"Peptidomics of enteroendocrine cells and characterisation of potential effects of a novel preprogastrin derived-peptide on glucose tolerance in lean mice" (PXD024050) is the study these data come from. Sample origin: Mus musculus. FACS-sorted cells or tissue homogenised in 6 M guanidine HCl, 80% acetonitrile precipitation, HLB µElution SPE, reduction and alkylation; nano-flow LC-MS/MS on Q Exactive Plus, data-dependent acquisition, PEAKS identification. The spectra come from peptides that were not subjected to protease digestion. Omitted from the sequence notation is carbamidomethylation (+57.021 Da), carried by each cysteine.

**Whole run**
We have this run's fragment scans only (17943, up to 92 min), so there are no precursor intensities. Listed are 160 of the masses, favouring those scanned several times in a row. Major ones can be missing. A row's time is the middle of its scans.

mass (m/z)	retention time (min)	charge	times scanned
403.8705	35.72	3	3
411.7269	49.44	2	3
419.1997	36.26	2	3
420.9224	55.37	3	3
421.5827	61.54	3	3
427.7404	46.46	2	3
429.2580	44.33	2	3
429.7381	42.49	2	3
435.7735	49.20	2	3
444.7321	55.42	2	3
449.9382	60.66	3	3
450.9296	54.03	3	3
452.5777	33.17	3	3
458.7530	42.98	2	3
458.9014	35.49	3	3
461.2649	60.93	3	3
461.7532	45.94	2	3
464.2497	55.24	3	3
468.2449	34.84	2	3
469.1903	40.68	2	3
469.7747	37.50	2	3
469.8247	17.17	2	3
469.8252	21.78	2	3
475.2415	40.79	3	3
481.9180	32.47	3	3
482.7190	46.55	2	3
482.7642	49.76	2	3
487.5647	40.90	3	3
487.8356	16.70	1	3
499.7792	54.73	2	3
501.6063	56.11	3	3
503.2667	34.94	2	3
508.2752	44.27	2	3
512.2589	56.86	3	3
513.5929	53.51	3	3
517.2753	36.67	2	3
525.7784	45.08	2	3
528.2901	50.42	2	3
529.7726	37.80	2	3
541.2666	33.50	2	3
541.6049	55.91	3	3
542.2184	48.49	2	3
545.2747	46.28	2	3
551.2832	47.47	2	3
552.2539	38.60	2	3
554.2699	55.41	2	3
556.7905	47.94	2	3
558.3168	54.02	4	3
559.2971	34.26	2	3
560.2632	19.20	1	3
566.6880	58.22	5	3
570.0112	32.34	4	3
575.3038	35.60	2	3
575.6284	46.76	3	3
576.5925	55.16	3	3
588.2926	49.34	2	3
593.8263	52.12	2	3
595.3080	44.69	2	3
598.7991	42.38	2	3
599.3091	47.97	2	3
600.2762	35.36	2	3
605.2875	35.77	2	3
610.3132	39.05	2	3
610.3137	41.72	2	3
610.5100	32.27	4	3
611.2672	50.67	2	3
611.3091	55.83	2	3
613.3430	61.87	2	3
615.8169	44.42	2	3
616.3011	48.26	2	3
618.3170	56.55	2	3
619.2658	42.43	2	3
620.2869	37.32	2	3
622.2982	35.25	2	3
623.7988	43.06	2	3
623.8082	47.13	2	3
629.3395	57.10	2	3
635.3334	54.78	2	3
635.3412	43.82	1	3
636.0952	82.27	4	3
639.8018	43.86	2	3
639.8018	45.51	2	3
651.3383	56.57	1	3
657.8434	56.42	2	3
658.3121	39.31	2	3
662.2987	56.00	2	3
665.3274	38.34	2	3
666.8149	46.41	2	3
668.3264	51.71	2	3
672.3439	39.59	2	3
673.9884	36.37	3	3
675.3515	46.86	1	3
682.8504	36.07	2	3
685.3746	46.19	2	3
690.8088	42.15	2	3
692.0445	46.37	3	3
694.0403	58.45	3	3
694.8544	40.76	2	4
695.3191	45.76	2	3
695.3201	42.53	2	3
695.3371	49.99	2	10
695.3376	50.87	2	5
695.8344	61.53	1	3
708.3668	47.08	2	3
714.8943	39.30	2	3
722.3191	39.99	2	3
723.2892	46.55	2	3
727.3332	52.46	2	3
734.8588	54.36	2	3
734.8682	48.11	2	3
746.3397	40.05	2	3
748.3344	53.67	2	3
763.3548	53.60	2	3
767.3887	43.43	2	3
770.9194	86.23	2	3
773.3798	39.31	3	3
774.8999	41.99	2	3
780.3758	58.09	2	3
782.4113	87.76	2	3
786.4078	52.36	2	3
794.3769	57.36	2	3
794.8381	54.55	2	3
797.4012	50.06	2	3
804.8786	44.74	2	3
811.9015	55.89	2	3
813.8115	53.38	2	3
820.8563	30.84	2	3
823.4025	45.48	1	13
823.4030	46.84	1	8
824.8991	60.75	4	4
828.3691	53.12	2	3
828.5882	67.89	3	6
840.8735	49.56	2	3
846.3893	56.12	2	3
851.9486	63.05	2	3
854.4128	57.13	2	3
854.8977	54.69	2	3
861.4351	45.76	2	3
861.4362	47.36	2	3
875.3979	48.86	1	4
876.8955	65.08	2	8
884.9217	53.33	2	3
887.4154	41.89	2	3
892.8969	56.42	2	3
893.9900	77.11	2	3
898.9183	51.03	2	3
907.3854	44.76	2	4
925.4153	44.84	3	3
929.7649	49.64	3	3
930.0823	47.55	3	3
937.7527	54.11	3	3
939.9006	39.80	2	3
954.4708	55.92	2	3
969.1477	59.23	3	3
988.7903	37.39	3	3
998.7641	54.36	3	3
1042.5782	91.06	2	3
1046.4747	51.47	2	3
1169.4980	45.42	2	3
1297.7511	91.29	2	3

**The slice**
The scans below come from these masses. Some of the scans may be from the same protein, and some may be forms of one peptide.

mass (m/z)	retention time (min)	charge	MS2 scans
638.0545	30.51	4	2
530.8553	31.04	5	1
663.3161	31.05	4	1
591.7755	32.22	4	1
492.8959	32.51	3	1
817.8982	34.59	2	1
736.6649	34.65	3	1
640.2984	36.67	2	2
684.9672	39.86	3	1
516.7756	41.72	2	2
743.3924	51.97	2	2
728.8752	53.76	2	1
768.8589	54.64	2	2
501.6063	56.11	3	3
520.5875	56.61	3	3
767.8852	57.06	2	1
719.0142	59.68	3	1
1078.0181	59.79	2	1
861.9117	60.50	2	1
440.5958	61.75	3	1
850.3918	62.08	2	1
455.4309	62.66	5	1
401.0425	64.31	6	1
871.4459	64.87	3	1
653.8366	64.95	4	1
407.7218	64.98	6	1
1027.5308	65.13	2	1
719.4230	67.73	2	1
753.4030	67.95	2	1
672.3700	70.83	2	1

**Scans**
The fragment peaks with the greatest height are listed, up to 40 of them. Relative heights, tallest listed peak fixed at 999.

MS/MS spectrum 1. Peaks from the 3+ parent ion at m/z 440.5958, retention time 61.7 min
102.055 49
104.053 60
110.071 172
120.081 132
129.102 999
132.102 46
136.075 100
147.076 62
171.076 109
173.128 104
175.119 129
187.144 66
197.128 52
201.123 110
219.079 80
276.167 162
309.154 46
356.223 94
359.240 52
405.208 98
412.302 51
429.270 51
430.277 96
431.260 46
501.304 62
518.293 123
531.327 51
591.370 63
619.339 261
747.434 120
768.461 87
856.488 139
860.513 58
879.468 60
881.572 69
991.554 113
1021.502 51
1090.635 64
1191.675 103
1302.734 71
Ion assignments: 175.12 = y1, 276.17 = y2, 405.21 = y3, 518.29 = y4, 619.34 = y5, 747.43 = y6, 860.51 = y7, 991.55 = y8, 1090.64 = y9, 1191.68 = y10, 102.06 = imm(E), 104.05 = imm(M)
Sequence: KTVMIKTIETR
How sure: near certain, 99%
Close rivals: n/a

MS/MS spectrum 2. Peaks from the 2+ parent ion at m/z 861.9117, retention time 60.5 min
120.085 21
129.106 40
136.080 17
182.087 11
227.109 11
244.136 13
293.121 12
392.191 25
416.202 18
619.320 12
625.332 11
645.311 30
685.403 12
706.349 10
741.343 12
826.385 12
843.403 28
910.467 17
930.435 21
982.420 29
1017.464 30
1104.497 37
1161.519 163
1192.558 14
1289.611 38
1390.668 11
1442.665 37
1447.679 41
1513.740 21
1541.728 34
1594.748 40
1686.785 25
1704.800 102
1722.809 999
Ion assignments: 625.33 = y5, 843.40 = y7, 930.44 = y8, 1017.46 = y9, 1104.50 = y10, 1161.52 = y11, 1289.61 = y12, 645.31 = y12^2, 1390.67 = y13, 1447.68 = y14, 1594.75 = y15, 826.39 = y16^2, 619.32 = b7, 706.35 = b8, 1442.67 = b15, 1541.73 = b16, 1513.74 = a16, 1722.81 = precursor
Sequence: AGFGTKGSSSSMTSRVY
How sure: near certain, 99%
Close rivals: n/a

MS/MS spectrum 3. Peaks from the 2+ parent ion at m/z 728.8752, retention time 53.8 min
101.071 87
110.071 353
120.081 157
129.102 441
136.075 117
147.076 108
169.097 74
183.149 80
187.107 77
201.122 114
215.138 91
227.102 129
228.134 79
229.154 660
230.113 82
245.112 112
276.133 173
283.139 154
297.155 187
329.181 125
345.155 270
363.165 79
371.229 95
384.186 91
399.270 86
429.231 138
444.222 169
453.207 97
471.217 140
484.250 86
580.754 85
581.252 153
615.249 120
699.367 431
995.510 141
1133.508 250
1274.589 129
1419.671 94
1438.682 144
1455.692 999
Ion assignments: 229.15 = y2, 699.37 = y7, 995.51 = y10, 276.13 = b2, 363.17 = b3, 345.16 = b3-H2O, 444.22 = b4-H2O, 283.14 = int(QPG), 297.16 = int(PAQ), 384.19 = int(PGQT), 471.22 = int(PGQTS), 101.07 = imm(Q), 120.08 = imm(F)
Sequence: FQSVPAQPGQTSPL
How sure: very likely, 90%
Close rivals: n/a

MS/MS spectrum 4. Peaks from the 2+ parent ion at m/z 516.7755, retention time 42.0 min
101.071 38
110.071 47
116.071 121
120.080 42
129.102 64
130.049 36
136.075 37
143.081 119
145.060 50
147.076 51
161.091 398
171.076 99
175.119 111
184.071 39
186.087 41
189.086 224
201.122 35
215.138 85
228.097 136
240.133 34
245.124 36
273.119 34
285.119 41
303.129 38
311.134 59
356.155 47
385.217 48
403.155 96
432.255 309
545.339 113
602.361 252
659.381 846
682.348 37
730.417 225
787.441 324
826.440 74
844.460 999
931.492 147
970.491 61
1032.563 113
Ion assignments: 175.12 = y1, 432.26 = y4, 545.34 = y5, 602.36 = y6, 659.38 = y7, 730.42 = y8, 787.44 = y9, 844.46 = y10, 931.49 = y11, 189.09 = b2, 303.13 = b4, 385.22 = y9-H2O^2, 171.08 = b2-H2O, 228.10 = b3-H2O, 285.12 = b4-H2O, 356.16 = b5-H2O, 161.09 = a2, 145.06 = int(SG), 186.09 = int(GGA), 201.12 = int(SL), 273.12 = int(SGGA)
Sequence: TSGGAGGLGSLR
How sure: near certain, 99%
Close rivals: n/a

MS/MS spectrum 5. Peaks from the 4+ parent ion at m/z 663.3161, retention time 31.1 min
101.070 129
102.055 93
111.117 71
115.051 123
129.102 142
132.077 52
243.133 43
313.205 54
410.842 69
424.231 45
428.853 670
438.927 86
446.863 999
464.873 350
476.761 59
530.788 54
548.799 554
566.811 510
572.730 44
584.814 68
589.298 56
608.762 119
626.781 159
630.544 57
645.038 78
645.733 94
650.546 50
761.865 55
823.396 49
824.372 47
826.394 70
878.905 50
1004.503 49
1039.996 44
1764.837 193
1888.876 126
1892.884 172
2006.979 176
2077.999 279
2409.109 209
Ion assignments: 424.23 = y7^2, 761.87 = y13^2, 826.39 = y14^2, 1764.84 = y15, 2006.98 = y17, 2078.00 = y18, 115.05 = b2, 102.06 = y1-H2O, 101.07 = imm(Q)
Sequence: GGQSNEALELEEKESSDEERGKKT
How sure: very likely, 90%
Close rivals: n/a

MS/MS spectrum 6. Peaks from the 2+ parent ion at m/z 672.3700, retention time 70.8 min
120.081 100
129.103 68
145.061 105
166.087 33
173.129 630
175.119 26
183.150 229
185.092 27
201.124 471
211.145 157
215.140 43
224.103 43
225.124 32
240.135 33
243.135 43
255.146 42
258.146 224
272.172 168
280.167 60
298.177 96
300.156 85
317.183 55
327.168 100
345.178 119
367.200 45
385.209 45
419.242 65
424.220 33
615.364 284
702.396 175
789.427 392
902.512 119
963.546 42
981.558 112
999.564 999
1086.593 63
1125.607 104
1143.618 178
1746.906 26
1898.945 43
Ion assignments: 175.12 = y1, 272.17 = y2, 419.24 = y3, 615.36 = y5, 702.40 = y6, 789.43 = y7, 902.51 = y8, 999.56 = y9, 1086.59 = y10, 1143.62 = y11, 201.12 = b2, 258.15 = b3, 345.18 = b4, 255.15 = y2-NH3, 981.56 = y9-H2O, 1125.61 = y11-H2O, 240.14 = b3-H2O, 327.17 = b4-H2O, 424.22 = b5-H2O, 173.13 = a2, 317.18 = a4, 145.06 = int(GS), 183.15 = int(PL-CO), 185.09 = int(SP), 211.15 = int(PL), 280.17 = int(SPL-H2O), 298.18 = int(SPL), 385.21 = int(SPLS), 120.08 = imm(F)
Sequence: SLGSPLSSPVFPR
How sure: near certain, 99%
Close rivals: n/a

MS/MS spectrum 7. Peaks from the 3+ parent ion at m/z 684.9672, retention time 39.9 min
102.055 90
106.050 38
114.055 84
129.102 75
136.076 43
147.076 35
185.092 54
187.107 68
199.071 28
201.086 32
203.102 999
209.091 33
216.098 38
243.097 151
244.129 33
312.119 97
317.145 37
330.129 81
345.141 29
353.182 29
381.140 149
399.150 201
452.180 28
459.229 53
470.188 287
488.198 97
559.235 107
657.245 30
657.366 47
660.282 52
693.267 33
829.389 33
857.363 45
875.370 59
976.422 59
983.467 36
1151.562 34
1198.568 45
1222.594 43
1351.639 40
Ion assignments: 106.05 = y1, 203.10 = y2, 114.06 = b1, 243.10 = b2, 330.13 = b3, 488.20 = b5, 559.24 = b6, 660.28 = b7, 875.37 = b9, 185.09 = y2-H2O, 976.42 = y11-H2O, 312.12 = b3-H2O, 399.15 = b4-H2O, 470.19 = b5-H2O, 857.36 = b9-H2O, 187.11 = int(SV), 201.09 = int(AE), 216.10 = int(QS), 244.13 = int(AAT), 317.15 = int(TQS), 345.14 = int(SGAE), 102.06 = imm(E)
Sequence: [+42.0106]-AESSAATQSPSVSSSSSGAEPS
How sure: very likely, 90%
Close rivals: n/a

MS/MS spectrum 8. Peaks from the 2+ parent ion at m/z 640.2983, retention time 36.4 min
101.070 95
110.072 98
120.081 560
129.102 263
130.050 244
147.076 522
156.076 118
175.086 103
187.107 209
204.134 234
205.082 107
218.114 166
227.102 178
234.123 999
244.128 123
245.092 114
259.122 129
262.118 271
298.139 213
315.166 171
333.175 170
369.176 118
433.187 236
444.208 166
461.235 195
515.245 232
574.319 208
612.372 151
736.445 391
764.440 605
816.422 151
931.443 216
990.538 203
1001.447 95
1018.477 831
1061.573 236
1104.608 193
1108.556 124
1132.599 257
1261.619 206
Ion assignments: 204.13 = y2, 333.18 = y3, 461.24 = y4, 574.32 = y5, 816.42 = y7, 931.44 = y8, 1018.48 = y9, 262.12 = b2, 129.10 = y1-H2O, 187.11 = y2-NH3, 315.17 = y3-H2O, 444.21 = y4-NH3, 1001.45 = y9-NH3, 245.09 = b2-NH3, 234.12 = a2, 101.07 = imm(Q), 120.08 = imm(F)
Sequence: NFSDNQLQEGK
How sure: near certain, 99%
Close rivals: n/a

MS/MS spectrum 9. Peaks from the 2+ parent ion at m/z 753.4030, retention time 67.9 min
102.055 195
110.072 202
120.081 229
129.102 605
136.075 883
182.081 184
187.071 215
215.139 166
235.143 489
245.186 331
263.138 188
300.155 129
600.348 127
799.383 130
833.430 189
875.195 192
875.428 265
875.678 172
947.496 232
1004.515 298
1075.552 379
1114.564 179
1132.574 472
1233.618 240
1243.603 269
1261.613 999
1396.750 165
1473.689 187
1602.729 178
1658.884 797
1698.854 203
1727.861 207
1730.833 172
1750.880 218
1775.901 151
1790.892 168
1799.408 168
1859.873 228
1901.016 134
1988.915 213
Ion assignments: 245.19 = y2, 600.35 = b6, 947.50 = b9, 1004.52 = b10, 1075.55 = b11, 1132.57 = b12, 1261.61 = b13, 1114.56 = b12-H2O, 1243.60 = b13-H2O, 1233.62 = a13, 300.16 = int(GEL), 102.06 = imm(E), 136.08 = imm(Y)
Sequence: LGTTRAPSYGAGELL
How sure: very likely, 90%
Close rivals: n/a

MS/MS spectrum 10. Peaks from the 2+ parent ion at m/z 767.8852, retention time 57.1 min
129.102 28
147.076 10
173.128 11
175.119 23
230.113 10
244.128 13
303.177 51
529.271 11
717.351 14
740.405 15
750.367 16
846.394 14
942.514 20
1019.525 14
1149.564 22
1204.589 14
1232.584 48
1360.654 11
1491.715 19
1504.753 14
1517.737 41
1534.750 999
Ion assignments: 175.12 = y1, 303.18 = y2, 529.27 = y4, 717.35 = y6, 846.39 = y7, 1149.56 = y9, 1232.58 = b11, 1360.65 = b12, 1204.59 = a11, 1534.75 = precursor
Sequence: SALNFRETSPEQR
How sure: very likely, 90%
Close rivals: n/a

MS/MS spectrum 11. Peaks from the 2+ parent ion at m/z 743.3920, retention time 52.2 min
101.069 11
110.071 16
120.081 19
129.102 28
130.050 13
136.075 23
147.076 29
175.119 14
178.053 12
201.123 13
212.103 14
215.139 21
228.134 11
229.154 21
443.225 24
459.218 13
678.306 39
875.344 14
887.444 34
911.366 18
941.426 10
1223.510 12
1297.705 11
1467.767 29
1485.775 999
Ion assignments: 175.12 = y1, 941.43 = b11, 1485.78 = precursor, 101.07 = imm(Q)
Sequence: [-17.0265]-QVSRTSGGAGGLGSLR
How sure: toss-up, 60%
Close rivals: n/a

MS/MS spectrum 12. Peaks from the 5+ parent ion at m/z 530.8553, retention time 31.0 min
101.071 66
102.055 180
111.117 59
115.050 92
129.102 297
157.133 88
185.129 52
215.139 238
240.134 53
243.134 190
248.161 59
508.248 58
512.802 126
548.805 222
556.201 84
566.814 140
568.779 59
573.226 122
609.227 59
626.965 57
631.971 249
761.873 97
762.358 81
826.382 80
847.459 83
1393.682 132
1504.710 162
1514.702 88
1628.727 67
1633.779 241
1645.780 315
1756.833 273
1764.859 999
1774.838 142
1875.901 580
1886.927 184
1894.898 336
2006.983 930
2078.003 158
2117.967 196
The same neutral mass as scan 5, at another charge and at about the same time. Recurring here: scan 5's b2, y13^2, y14^2, y15, y17 and y18.
Ion assignments: 248.16 = y2, 847.46 = y7, 568.78 = y10^2, 1393.68 = y12, 761.87 = y13^2, 508.25 = y13^3, 826.38 = y14^2, 1764.86 = y15, 631.97 = y16^3, 2006.98 = y17, 2078.00 = y18, 115.05 = b2, 573.23 = b6, 1514.70 = b14, 102.06 = y1-H2O, 1504.71 = y13-H2O, 1633.78 = y14-H2O, 1875.90 = y16-H2O, 556.20 = b6-NH3, 157.13 = int(AL-CO), 185.13 = int(AL), 215.14 = int(LE-CO), 243.13 = int(LE), 101.07 = imm(Q)
Sequence: GGQSNEALELEEKESSDEERGKKT
How sure: very likely, 90%
Close rivals: n/a

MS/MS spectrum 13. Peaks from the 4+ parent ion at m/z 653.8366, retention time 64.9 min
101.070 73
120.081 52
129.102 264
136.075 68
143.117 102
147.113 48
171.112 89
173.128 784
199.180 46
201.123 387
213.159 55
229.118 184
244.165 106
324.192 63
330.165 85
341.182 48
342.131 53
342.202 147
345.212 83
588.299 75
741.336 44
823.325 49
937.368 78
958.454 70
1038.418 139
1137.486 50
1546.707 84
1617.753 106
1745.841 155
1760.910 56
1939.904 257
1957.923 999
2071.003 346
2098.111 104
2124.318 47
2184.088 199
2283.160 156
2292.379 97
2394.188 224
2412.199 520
Ion assignments: 147.11 = y1, 244.17 = y2, 345.21 = y3, 588.30 = y6, 958.45 = y9, 1546.71 = y14, 1617.75 = y15, 1745.84 = y16, 1957.92 = y18, 2071.00 = y19, 2184.09 = y20, 2283.16 = y21, 2412.20 = y22, 201.12 = b2, 330.17 = b3, 129.10 = y1-H2O, 1939.90 = y18-H2O, 2394.19 = y22-H2O, 173.13 = a2, 213.16 = int(VL), 229.12 = int(VE), 324.19 = int(EVL-H2O), 341.18 = int(PDK), 342.20 = int(EVL), 101.07 = imm(Q)
Sequence: TVEVLLPDKAAEEKMNQQGADTPK
How sure: near certain, 99%
Close rivals: n/a

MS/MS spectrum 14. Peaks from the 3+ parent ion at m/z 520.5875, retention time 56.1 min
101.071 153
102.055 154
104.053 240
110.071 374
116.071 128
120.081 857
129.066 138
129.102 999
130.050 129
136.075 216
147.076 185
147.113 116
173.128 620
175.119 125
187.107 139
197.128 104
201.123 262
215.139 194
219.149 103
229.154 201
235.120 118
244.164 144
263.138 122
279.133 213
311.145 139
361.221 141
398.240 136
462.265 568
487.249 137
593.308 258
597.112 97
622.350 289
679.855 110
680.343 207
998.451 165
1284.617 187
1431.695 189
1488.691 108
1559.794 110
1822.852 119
Compared with scan 2, the neutral mass is about 163.07 Da lighter. Shifted by that mass: scan 2's y5 to 462.27 (y4 here), y7 to 680.34 (y6 here), y11 to 998.45 (y10 here), y14 to 1284.62 (y13 here), y15 to 1431.70 (y14 here).
Ion assignments: 361.22 = y3, 462.27 = y4, 593.31 = y5, 680.34 = y6, 998.45 = y10, 1284.62 = y13, 1431.70 = y14, 1488.69 = y15, 129.07 = b2, 101.07 = a2, 104.05 = imm(M), 120.08 = imm(F)
Sequence: AGFGTKGSSSSMTSRV
How sure: near certain, 99%
Close rivals: n/a

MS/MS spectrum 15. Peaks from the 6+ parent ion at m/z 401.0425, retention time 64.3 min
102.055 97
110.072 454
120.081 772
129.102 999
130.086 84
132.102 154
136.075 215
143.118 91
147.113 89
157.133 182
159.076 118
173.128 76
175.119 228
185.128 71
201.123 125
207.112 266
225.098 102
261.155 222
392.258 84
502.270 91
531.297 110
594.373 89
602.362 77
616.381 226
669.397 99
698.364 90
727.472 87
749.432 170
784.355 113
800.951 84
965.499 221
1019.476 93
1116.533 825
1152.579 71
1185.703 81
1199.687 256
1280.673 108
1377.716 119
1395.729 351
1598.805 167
Ion assignments: 147.11 = y1, 1395.73 = y12, 698.36 = y12^2, 159.08 = b2, 129.10 = y1-H2O, 130.09 = y1-NH3, 594.37 = y5-H2O, 1280.67 = y11-H2O, 1377.72 = y12-H2O, 102.06 = imm(E), 110.07 = imm(H), 120.08 = imm(F)
Sequence: SALNFRETSPEQRGSEVHTKK
How sure: toss-up, 60%
Close rivals: n/a

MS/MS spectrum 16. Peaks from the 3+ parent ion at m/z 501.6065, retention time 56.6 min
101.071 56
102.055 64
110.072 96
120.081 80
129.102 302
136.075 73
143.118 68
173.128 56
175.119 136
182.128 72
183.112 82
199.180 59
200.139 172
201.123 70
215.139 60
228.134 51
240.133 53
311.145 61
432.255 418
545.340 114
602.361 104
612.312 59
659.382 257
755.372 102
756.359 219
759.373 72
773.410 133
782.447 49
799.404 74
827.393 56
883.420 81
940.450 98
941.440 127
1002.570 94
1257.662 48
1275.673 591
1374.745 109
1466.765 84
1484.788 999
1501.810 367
Relative to scan 4, the neutral mass is about 470.26 Da heavier. Recurring here: that scan's y1, y4, y5, y6 and y7.
Ion assignments: 175.12 = y1, 432.26 = y4, 545.34 = y5, 602.36 = y6, 659.38 = y7, 1275.67 = y14, 1374.75 = y15, 228.13 = b2, 1257.66 = y14-H2O, 755.37 = b8-H2O, 756.36 = b8-NH3, 827.39 = b9-NH3, 940.45 = b11-H2O, 941.44 = b11-NH3, 101.07 = a1, 200.14 = a2, 173.13 = int(SL-CO), 183.11 = int(SL-H2O), 201.12 = int(SL)
Sequence: QVSRTSGGAGGLGSLR
How sure: very likely, 90%
Close rivals: n/a

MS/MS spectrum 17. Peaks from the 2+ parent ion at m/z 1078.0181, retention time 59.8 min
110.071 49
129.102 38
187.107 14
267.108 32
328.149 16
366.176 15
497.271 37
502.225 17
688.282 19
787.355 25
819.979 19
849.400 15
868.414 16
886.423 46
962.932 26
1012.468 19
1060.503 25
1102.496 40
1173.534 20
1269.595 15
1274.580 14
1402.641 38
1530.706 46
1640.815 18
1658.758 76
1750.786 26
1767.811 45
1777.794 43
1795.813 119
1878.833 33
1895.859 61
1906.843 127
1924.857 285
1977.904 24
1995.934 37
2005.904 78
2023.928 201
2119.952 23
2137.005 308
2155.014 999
Ion assignments: 497.27 = y4, 1269.60 = y11, 502.23 = b4, 688.28 = b6, 787.36 = b7, 886.42 = b8, 1102.50 = b10, 1173.53 = b11, 1274.58 = b12, 1402.64 = b13, 1530.71 = b14, 1658.76 = b15, 1795.81 = b16, 1924.86 = b17, 962.93 = b17^2, 2023.93 = b18, 1012.47 = b18^2, 868.41 = b8-H2O, 1777.79 = b16-H2O, 1906.84 = b17-H2O, 2005.90 = b18-H2O, 1767.81 = a16, 1995.93 = a18, 2155.01 = precursor, 187.11 = int(VS), 267.11 = int(HE), 366.18 = int(HEV), 110.07 = imm(H)
Sequence: ETRDGEVVSEATQQQHEVL
How sure: near certain, 99%
Close rivals: n/a

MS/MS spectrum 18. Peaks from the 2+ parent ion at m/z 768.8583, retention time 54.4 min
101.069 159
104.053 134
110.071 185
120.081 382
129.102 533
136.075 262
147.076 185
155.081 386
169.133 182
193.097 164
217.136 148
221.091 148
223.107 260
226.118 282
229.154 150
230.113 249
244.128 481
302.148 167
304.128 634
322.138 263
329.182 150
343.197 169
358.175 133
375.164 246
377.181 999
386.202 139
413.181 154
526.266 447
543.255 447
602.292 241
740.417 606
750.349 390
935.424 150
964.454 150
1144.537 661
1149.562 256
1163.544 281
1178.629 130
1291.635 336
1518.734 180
Ion assignments: 223.11 = y2, 377.18 = y4, 602.29 = y6, 1144.54 = y11, 221.09 = b2, 322.14 = b3, 750.35 = b7, 935.42 = b9, 304.13 = b3-H2O, 375.16 = b4-H2O, 193.10 = a2, 155.08 = int(PG), 226.12 = int(QP), 302.15 = int(PGF), 358.18 = int(PPY), 543.26 = int(PPYGQ), 120.08 = imm(F), 136.08 = imm(Y)
Sequence: GYTAPPYGQPQPGFG
How sure: near certain, 99%
Close rivals: n/a

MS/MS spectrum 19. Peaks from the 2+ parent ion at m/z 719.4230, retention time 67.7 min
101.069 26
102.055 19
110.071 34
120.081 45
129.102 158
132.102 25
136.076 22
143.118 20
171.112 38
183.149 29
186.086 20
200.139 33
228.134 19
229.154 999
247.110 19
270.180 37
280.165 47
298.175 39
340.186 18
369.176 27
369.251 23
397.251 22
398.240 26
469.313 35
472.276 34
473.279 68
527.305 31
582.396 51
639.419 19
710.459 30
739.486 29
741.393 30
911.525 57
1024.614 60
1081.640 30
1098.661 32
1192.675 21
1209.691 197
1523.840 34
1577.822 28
Ion assignments: 132.10 = y1, 229.15 = y2, 200.14 = b2, 469.31 = b5, 582.40 = b6, 639.42 = b7, 710.46 = b8, 911.53 = b11, 1024.61 = b12, 1081.64 = b13, 1209.69 = b14, 340.19 = y3-NH3, 1192.68 = b14-NH3, 143.12 = int(VA-CO), 171.11 = int(VA), 186.09 = int(GQ), 228.13 = int(GGI), 270.18 = int(VAV)
Sequence: AKVAVLGASGGIGQPL
How sure: near certain, 99%
Close rivals: n/a

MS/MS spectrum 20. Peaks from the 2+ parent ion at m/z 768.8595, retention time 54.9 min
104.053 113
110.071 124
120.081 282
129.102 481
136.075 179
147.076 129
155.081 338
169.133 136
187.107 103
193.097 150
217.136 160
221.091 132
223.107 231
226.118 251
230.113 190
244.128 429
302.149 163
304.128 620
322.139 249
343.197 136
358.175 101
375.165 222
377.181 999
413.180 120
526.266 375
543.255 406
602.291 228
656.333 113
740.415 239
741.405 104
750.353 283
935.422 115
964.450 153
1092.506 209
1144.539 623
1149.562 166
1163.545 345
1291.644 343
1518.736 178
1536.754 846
The same precursor as scan 18. Recurring here: that scan's b2, b3, b9, y2, y4, y6 and y11.
Ion assignments: 223.11 = y2, 377.18 = y4, 602.29 = y6, 1144.54 = y11, 221.09 = b2, 322.14 = b3, 935.42 = b9, 304.13 = b3-H2O, 375.17 = b4-H2O, 193.10 = a2, 155.08 = int(PG), 226.12 = int(QP), 302.15 = int(PGF), 358.18 = int(PPY), 543.26 = int(PPYGQ), 120.08 = imm(F), 136.08 = imm(Y)
Sequence: GYTAPPYGQPQPGFG
How sure: near certain, 99%
Close rivals: n/a

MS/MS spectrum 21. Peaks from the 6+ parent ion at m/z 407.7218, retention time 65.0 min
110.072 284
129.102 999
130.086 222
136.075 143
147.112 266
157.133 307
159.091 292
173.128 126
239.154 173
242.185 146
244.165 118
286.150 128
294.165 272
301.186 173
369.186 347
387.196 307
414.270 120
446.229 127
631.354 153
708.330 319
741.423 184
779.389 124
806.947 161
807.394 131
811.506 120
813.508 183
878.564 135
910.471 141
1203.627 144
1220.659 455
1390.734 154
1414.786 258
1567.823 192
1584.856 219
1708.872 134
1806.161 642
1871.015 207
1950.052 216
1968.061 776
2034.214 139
Ion assignments: 147.11 = y1, 1871.02 = y16, 1968.06 = y17, 286.15 = b2, 387.20 = b3, 129.10 = y1-H2O, 130.09 = y1-NH3, 242.19 = y2-H2O, 1950.05 = y17-H2O, 369.19 = b3-H2O, 110.07 = imm(H)
Sequence: RETSPEQRGSEVHTKKTVMIK
How sure: very likely, 90%
Close rivals: n/a

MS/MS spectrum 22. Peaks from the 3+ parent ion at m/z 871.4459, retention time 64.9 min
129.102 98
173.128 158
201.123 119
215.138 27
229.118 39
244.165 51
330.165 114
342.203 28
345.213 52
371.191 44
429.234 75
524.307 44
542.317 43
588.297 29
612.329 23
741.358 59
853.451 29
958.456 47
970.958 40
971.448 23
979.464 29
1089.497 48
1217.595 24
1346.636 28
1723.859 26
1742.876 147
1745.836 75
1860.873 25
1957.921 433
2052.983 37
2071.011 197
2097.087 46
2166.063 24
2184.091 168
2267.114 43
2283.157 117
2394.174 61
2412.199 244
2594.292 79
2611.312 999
Same neutral mass as scan 13, in a different charge state and at about the same time. The peaks in common include that scan's y6, y9, y16, y18, y19, y20, y21 and y22.
Ion assignments: 244.17 = y2, 345.21 = y3, 588.30 = y6, 958.46 = y9, 1089.50 = y10, 1217.60 = y11, 1346.64 = y12, 1745.84 = y16, 1860.87 = y17, 1957.92 = y18, 979.46 = y18^2, 2071.01 = y19, 2184.09 = y20, 2283.16 = y21, 2412.20 = y22, 201.12 = b2, 330.17 = b3, 429.23 = b4, 542.32 = b5, 129.10 = y1-H2O, 970.96 = y18-NH3^2, 2052.98 = y19-H2O, 2166.06 = y20-H2O, 2394.17 = y22-H2O, 524.31 = b5-H2O, 173.13 = a2, 229.12 = int(VE), 342.20 = int(EVL)
Sequence: TVEVLLPDKAAEEKMNQQGADTPK
How sure: near certain, 99%
Close rivals: n/a

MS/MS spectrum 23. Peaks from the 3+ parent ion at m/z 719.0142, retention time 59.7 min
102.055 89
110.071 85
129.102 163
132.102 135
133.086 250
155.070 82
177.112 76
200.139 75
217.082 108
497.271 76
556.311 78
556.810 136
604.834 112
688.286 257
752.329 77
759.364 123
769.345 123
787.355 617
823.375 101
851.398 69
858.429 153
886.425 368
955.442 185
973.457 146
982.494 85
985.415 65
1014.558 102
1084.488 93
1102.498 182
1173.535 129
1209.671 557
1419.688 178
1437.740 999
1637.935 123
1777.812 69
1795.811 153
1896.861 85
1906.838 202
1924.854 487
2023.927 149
The same neutral mass as scan 17, at another charge and at about the same time. Shared peaks include scan 17's b7, b8, b10, b11, b16, b17, b18 and y4.
Ion assignments: 132.10 = y1, 497.27 = y4, 982.49 = y8, 688.29 = b6, 787.36 = b7, 886.43 = b8, 973.46 = b9, 1102.50 = b10, 1173.54 = b11, 1795.81 = b16, 1924.85 = b17, 2023.93 = b18, 769.35 = b7-H2O, 955.44 = b9-H2O, 1084.49 = b10-H2O, 1777.81 = b16-H2O, 1906.84 = b17-H2O, 102.06 = a1, 759.36 = a7, 858.43 = a8, 1896.86 = a17, 217.08 = int(SE), 110.07 = imm(H)
Sequence: ETRDGEVVSEATQQQHEVL
How sure: near certain, 99%
Close rivals: n/a

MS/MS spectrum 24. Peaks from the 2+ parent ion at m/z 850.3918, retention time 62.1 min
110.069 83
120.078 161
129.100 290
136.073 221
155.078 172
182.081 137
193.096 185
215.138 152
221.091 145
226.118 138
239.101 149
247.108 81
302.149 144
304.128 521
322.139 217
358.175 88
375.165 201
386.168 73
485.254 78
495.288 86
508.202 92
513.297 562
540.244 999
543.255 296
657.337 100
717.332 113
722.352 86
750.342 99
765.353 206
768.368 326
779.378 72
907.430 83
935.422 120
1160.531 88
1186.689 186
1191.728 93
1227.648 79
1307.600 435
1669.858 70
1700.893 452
Against scan 20, this peptide measures about 163.06 Da heavier. Recurring here: scan 20's b2, b3 and b9. Moved by the same mass: that scan's y2 to 386.17 (y3 here), y4 to 540.24 (y5 here), y6 to 765.35 (y7 here), y11 to 1307.60 (y12 here).
Ion assignments: 182.08 = y1, 239.10 = y2, 386.17 = y3, 540.24 = y5, 765.35 = y7, 1307.60 = y12, 221.09 = b2, 322.14 = b3, 750.34 = b7, 935.42 = b9, 1160.53 = b11, 304.13 = b3-H2O, 375.17 = b4-H2O, 193.10 = a2, 722.35 = a7, 907.43 = a9, 226.12 = int(QP), 302.15 = int(PGF), 358.18 = int(PPY), 543.26 = int(PPYGQ), 120.08 = imm(F), 136.07 = imm(Y)
Sequence: GYTAPPYGQPQPGFGY
How sure: near certain, 99%
Close rivals: n/a

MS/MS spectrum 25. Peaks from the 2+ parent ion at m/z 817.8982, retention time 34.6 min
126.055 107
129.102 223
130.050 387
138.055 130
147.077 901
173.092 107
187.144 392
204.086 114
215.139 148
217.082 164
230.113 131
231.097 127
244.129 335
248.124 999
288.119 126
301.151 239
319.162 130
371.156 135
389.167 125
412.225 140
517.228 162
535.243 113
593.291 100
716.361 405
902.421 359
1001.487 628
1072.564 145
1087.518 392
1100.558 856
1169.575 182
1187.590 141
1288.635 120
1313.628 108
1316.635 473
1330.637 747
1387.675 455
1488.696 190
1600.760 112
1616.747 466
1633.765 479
Ion assignments: 147.08 = y1, 248.12 = y2, 319.16 = y3, 215.14 = b2, 716.36 = b6, 902.42 = b8, 1001.49 = b9, 1100.56 = b10, 1187.59 = b11, 1316.64 = b12, 1387.68 = b13, 130.05 = y1-NH3, 230.11 = y2-H2O, 231.10 = y2-NH3, 301.15 = y3-H2O, 517.23 = y5-H2O, 1169.58 = b11-H2O, 187.14 = a2, 1072.56 = a10, 1288.64 = a12, 173.09 = int(AT), 217.08 = int(SE), 288.12 = int(SEA), 389.17 = int(SEAT)
Sequence: TIETRDGEVVSEATQ
How sure: near certain, 99%
Close rivals: n/a

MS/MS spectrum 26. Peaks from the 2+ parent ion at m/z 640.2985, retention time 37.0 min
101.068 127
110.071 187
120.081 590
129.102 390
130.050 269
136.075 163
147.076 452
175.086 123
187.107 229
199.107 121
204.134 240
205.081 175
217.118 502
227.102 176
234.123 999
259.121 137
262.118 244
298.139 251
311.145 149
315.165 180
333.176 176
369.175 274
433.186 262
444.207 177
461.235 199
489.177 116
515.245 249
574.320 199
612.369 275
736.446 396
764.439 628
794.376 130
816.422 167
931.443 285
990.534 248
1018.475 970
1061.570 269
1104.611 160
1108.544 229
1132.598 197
Same precursor as scan 8. Shared peaks include that scan's b2, y2, y3, y4, y5, y7, y8 and y9.
Ion assignments: 204.13 = y2, 333.18 = y3, 461.24 = y4, 574.32 = y5, 816.42 = y7, 931.44 = y8, 1018.48 = y9, 262.12 = b2, 129.10 = y1-H2O, 187.11 = y2-NH3, 315.17 = y3-H2O, 444.21 = y4-NH3, 234.12 = a2, 120.08 = imm(F)
Sequence: NFSDNQLQEGK
How sure: near certain, 99%
Close rivals: n/a

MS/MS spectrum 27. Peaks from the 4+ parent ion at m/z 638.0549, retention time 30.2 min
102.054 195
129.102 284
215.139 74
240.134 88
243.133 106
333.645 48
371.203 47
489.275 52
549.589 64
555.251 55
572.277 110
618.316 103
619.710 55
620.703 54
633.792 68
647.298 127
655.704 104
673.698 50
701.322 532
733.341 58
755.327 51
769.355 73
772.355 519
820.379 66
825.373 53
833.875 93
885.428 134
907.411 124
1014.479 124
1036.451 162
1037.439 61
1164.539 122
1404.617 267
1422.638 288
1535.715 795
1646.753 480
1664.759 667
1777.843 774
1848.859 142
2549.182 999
Ion assignments: 489.28 = y4, 618.32 = y5, 733.34 = y6, 820.38 = y7, 907.41 = y8, 1036.45 = y9, 1164.54 = y10, 647.30 = y11^2, 1422.64 = y12, 1535.72 = y13, 1664.76 = y14, 1777.84 = y15, 1848.86 = y16, 371.20 = b4, 572.28 = b6, 701.32 = b7, 772.36 = b8, 885.43 = b9, 1014.48 = b10, 129.10 = y1-H2O, 1404.62 = y12-H2O, 1646.75 = y14-H2O, 555.25 = b6-NH3, 755.33 = b8-NH3, 633.79 = precursor-NH3^4, 2549.18 = precursor, 215.14 = int(LE-CO), 243.13 = int(LE), 102.05 = imm(E)
Sequence: KGGQSNEALELEEKESSDEERGK
How sure: near certain, 99%
Close rivals: n/a

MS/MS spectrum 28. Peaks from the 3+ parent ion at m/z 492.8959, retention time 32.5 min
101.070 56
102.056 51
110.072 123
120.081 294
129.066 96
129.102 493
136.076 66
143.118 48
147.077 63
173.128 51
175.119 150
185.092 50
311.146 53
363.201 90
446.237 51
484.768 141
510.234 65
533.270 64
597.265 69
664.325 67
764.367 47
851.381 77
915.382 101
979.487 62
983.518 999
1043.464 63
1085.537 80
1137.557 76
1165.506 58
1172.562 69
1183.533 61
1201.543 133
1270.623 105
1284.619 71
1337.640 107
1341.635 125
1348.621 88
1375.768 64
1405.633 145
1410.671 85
Against scan 14, the neutral mass is about 83.07 Da lighter. The peaks in common include that scan's b2. Moved by the same mass: scan 14's y5 to 510.23 (y4 here), y6 to 597.27 (y5 here), y10 to 915.38 (y9 here), y13 to 1201.54 (y12 here), y14 to 1348.62 (y13 here).
Ion assignments: 175.12 = y1, 363.20 = y3, 510.23 = y4, 597.27 = y5, 915.38 = y9, 1043.46 = y10, 1201.54 = y12, 1348.62 = y13, 1405.63 = y14, 129.07 = b2, 446.24 = y4-CH4SO, 533.27 = y5-CH4SO, 851.38 = y9-CH4SO, 1183.53 = y12-H2O, 1284.62 = y13-CH4SO, 1341.64 = y14-CH4SO, 101.07 = a2, 120.08 = imm(F)
Sequence: AGFGTKGSSSSM[+15.9949]TSR
How sure: near certain, 99%
Close rivals: n/a

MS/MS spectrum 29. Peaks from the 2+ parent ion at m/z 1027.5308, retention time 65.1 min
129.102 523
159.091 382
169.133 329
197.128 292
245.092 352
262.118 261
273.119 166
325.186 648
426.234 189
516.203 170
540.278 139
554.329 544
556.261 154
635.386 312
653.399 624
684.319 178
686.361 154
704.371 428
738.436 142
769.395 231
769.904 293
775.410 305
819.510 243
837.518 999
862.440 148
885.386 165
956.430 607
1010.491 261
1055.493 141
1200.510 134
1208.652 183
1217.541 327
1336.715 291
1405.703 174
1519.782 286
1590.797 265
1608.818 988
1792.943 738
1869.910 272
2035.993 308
Ion assignments: 262.12 = y2, 1217.54 = y11, 837.52 = b8, 1792.94 = b17, 1200.51 = y11-NH3, 819.51 = b8-H2O, 273.12 = int(SNA), 325.19 = int(PVQ), 426.23 = int(PVQT), 554.33 = int(PVQTK), 556.26 = int(PLTED), 653.40 = int(PVQTKV), 684.32 = int(PLTEDQ), 159.09 = imm(W)
Sequence: LAPVQTKVPLTEDQSNAWG
How sure: toss-up, 60%
Close rivals: n/a

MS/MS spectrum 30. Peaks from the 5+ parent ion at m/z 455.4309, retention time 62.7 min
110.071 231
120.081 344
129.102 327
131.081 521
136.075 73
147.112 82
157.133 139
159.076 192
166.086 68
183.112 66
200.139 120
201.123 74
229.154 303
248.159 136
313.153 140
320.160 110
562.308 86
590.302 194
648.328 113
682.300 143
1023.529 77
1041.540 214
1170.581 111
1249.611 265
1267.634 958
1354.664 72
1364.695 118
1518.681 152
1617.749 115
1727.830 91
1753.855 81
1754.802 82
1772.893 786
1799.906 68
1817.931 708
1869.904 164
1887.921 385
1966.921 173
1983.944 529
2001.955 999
Against scan 10, this peptide measures about 738.36 Da heavier. Moved by the same mass: scan 10's y2 to 1041.54 (y9 here), y4 to 1267.63 (y11 here), y9 to 1887.92 (y16 here).
Ion assignments: 147.11 = y1, 248.16 = y2, 1041.54 = y9, 1170.58 = y10, 1267.63 = y11, 1354.66 = y12, 1887.92 = y16, 2001.96 = y17, 159.08 = b2, 129.10 = y1-H2O, 1023.53 = y9-H2O, 1249.61 = y11-H2O, 1869.90 = y16-H2O, 1983.94 = y17-H2O, 131.08 = a2, 110.07 = imm(H), 120.08 = imm(F)
Sequence: SALNFRETSPEQRGSEVHTK
How sure: very likely, 90%
Close rivals: n/a

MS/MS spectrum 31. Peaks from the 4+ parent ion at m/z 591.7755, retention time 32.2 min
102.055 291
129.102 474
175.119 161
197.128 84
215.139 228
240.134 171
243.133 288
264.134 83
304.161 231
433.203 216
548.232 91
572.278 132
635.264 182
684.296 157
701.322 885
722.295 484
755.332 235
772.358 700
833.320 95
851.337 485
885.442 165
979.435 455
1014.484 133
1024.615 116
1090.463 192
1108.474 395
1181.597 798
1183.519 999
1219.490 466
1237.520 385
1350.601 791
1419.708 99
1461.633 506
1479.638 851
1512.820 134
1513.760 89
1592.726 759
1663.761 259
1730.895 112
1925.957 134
Against scan 27, the neutral mass is about 185.12 Da lighter. The peaks in common include that scan's b6, b7, b8, b9 and b10. Moved by the same mass: scan 27's y4 to 304.16 (y2 here), y5 to 433.20 (y3 here), y6 to 548.23 (y4 here), y7 to 635.26 (y5 here), y8 to 722.30 (y6 here).
Ion assignments: 175.12 = y1, 304.16 = y2, 433.20 = y3, 548.23 = y4, 635.26 = y5, 722.30 = y6, 851.34 = y7, 979.44 = y8, 1108.47 = y9, 1237.52 = y10, 1350.60 = y11, 1479.64 = y12, 1592.73 = y13, 1663.76 = y14, 572.28 = b6, 701.32 = b7, 772.36 = b8, 885.44 = b9, 1014.48 = b10, 1513.76 = b14, 833.32 = y7-H2O, 1090.46 = y9-H2O, 1461.63 = y12-H2O, 684.30 = b7-NH3, 755.33 = b8-NH3, 215.14 = int(LE-CO), 243.13 = int(LE), 102.06 = imm(E)
Sequence: KGGQSNEALELEEKESSDEER
How sure: near certain, 99%
Close rivals: n/a

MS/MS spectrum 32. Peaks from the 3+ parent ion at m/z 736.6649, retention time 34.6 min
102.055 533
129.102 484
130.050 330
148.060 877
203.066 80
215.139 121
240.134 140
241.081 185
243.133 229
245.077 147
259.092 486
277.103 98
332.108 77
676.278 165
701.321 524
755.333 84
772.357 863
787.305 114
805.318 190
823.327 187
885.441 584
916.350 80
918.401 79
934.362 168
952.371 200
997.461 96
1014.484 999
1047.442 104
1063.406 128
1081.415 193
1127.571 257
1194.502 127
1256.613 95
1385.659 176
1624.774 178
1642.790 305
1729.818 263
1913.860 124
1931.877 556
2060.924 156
Relative to scan 31, this peptide measures about 156.10 Da lighter. The peaks in common include that scan's b7, b8, b9 and b10. Shifted by that mass: scan 31's y2 to 148.06 (y1 here), y3 to 277.10 (y2 here), y8 to 823.33 (y7 here), y9 to 952.37 (y8 here), y10 to 1081.42 (y9 here).
Ion assignments: 148.06 = y1, 277.10 = y2, 823.33 = y7, 952.37 = y8, 1081.42 = y9, 1194.50 = y10, 701.32 = b7, 772.36 = b8, 885.44 = b9, 1014.48 = b10, 1127.57 = b11, 1256.61 = b12, 1385.66 = b13, 1642.79 = b15, 1729.82 = b16, 1931.88 = b18, 2060.92 = b19, 130.05 = y1-H2O, 259.09 = y2-H2O, 805.32 = y7-H2O, 934.36 = y8-H2O, 1063.41 = y9-H2O, 755.33 = b8-NH3, 997.46 = b10-NH3, 1624.77 = b15-H2O, 1913.86 = b18-H2O, 203.07 = int(SD), 215.14 = int(LE-CO), 243.13 = int(LE), 245.08 = int(DE), 332.11 = int(SDE), 102.06 = imm(E)
Sequence: KGGQSNEALELEEKESSDEE
How sure: near certain, 99%
Close rivals: n/a

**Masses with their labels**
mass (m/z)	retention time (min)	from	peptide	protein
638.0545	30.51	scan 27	KGGQSNEALELEEKESSDEERGK	Smim24
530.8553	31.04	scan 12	GGQSNEALELEEKESSDEERGKKT	Smim24
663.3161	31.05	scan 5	GGQSNEALELEEKESSDEERGKKT	Smim24
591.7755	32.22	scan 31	KGGQSNEALELEEKESSDEER	Smim24
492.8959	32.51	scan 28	AGFGTKGSSSSM[+15.9949]TSR	Des
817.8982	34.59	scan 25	TIETRDGEVVSEATQ	Des
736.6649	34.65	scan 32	KGGQSNEALELEEKESSDEE	Smim24
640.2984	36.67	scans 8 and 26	NFSDNQLQEGK	Tagln2
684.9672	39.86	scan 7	[+42.0106]-AESSAATQSPSVSSSSSGAEPS	Rtn3
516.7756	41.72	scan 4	TSGGAGGLGSLR	Des
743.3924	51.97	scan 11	[-17.0265]-QVSRTSGGAGGLGSLR (uncertain)	Des, if the peptide is right
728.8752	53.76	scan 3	FQSVPAQPGQTSPL	Cltc
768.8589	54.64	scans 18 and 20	GYTAPPYGQPQPGFG	Cltc
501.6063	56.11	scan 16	QVSRTSGGAGGLGSLR	Des
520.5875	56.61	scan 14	AGFGTKGSSSSMTSRV	Des
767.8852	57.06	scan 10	SALNFRETSPEQR	Des
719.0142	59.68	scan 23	ETRDGEVVSEATQQQHEVL	Des
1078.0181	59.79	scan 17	ETRDGEVVSEATQQQHEVL	Des
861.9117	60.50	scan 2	AGFGTKGSSSSMTSRVY	Des
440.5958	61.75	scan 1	KTVMIKTIETR	Des
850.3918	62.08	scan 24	GYTAPPYGQPQPGFGY	Cltc
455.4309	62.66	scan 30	SALNFRETSPEQRGSEVHTK	Des
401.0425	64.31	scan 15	SALNFRETSPEQRGSEVHTKK (uncertain)	Des, if the peptide is right
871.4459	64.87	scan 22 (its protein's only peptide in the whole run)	TVEVLLPDKAAEEKMNQQGADTPK	Sec14l2 (rests on one peptide)
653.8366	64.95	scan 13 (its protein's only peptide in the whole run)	TVEVLLPDKAAEEKMNQQGADTPK	Sec14l2 (rests on one peptide)
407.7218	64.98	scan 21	RETSPEQRGSEVHTKKTVMIK	Des
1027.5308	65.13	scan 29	LAPVQTKVPLTEDQSNAWG (uncertain)	Synpo2, if the peptide is right
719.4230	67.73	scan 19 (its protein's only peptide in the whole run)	AKVAVLGASGGIGQPL	Mdh2 (rests on one peptide)
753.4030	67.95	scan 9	LGTTRAPSYGAGELL	Des
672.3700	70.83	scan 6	SLGSPLSSPVFPR	Des

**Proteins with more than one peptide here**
- Scans 1, 2, 4, 6, 9, 10, 14, 16, 17, 21, 23, 25, 28 and 30: 13 peptides of Desmin (Des, P31001). These scans cover residues 25-70, 74-88 and 423-469 of its 469 residues. Scans 11 and 15 may belong here too.
- Scans 3, 18, 20 and 24: 3 peptides of Clathrin heavy chain 1 (Cltc, Q68FD5). These scans cover residues 401-414 and 1658-1673 of its 1675 residues.
- Scans 5, 12, 27, 31 and 32: 4 peptides of Small integral membrane protein 24 (Smim24, Q0VG18). These scans cover residues 94-118 of its 120 residues.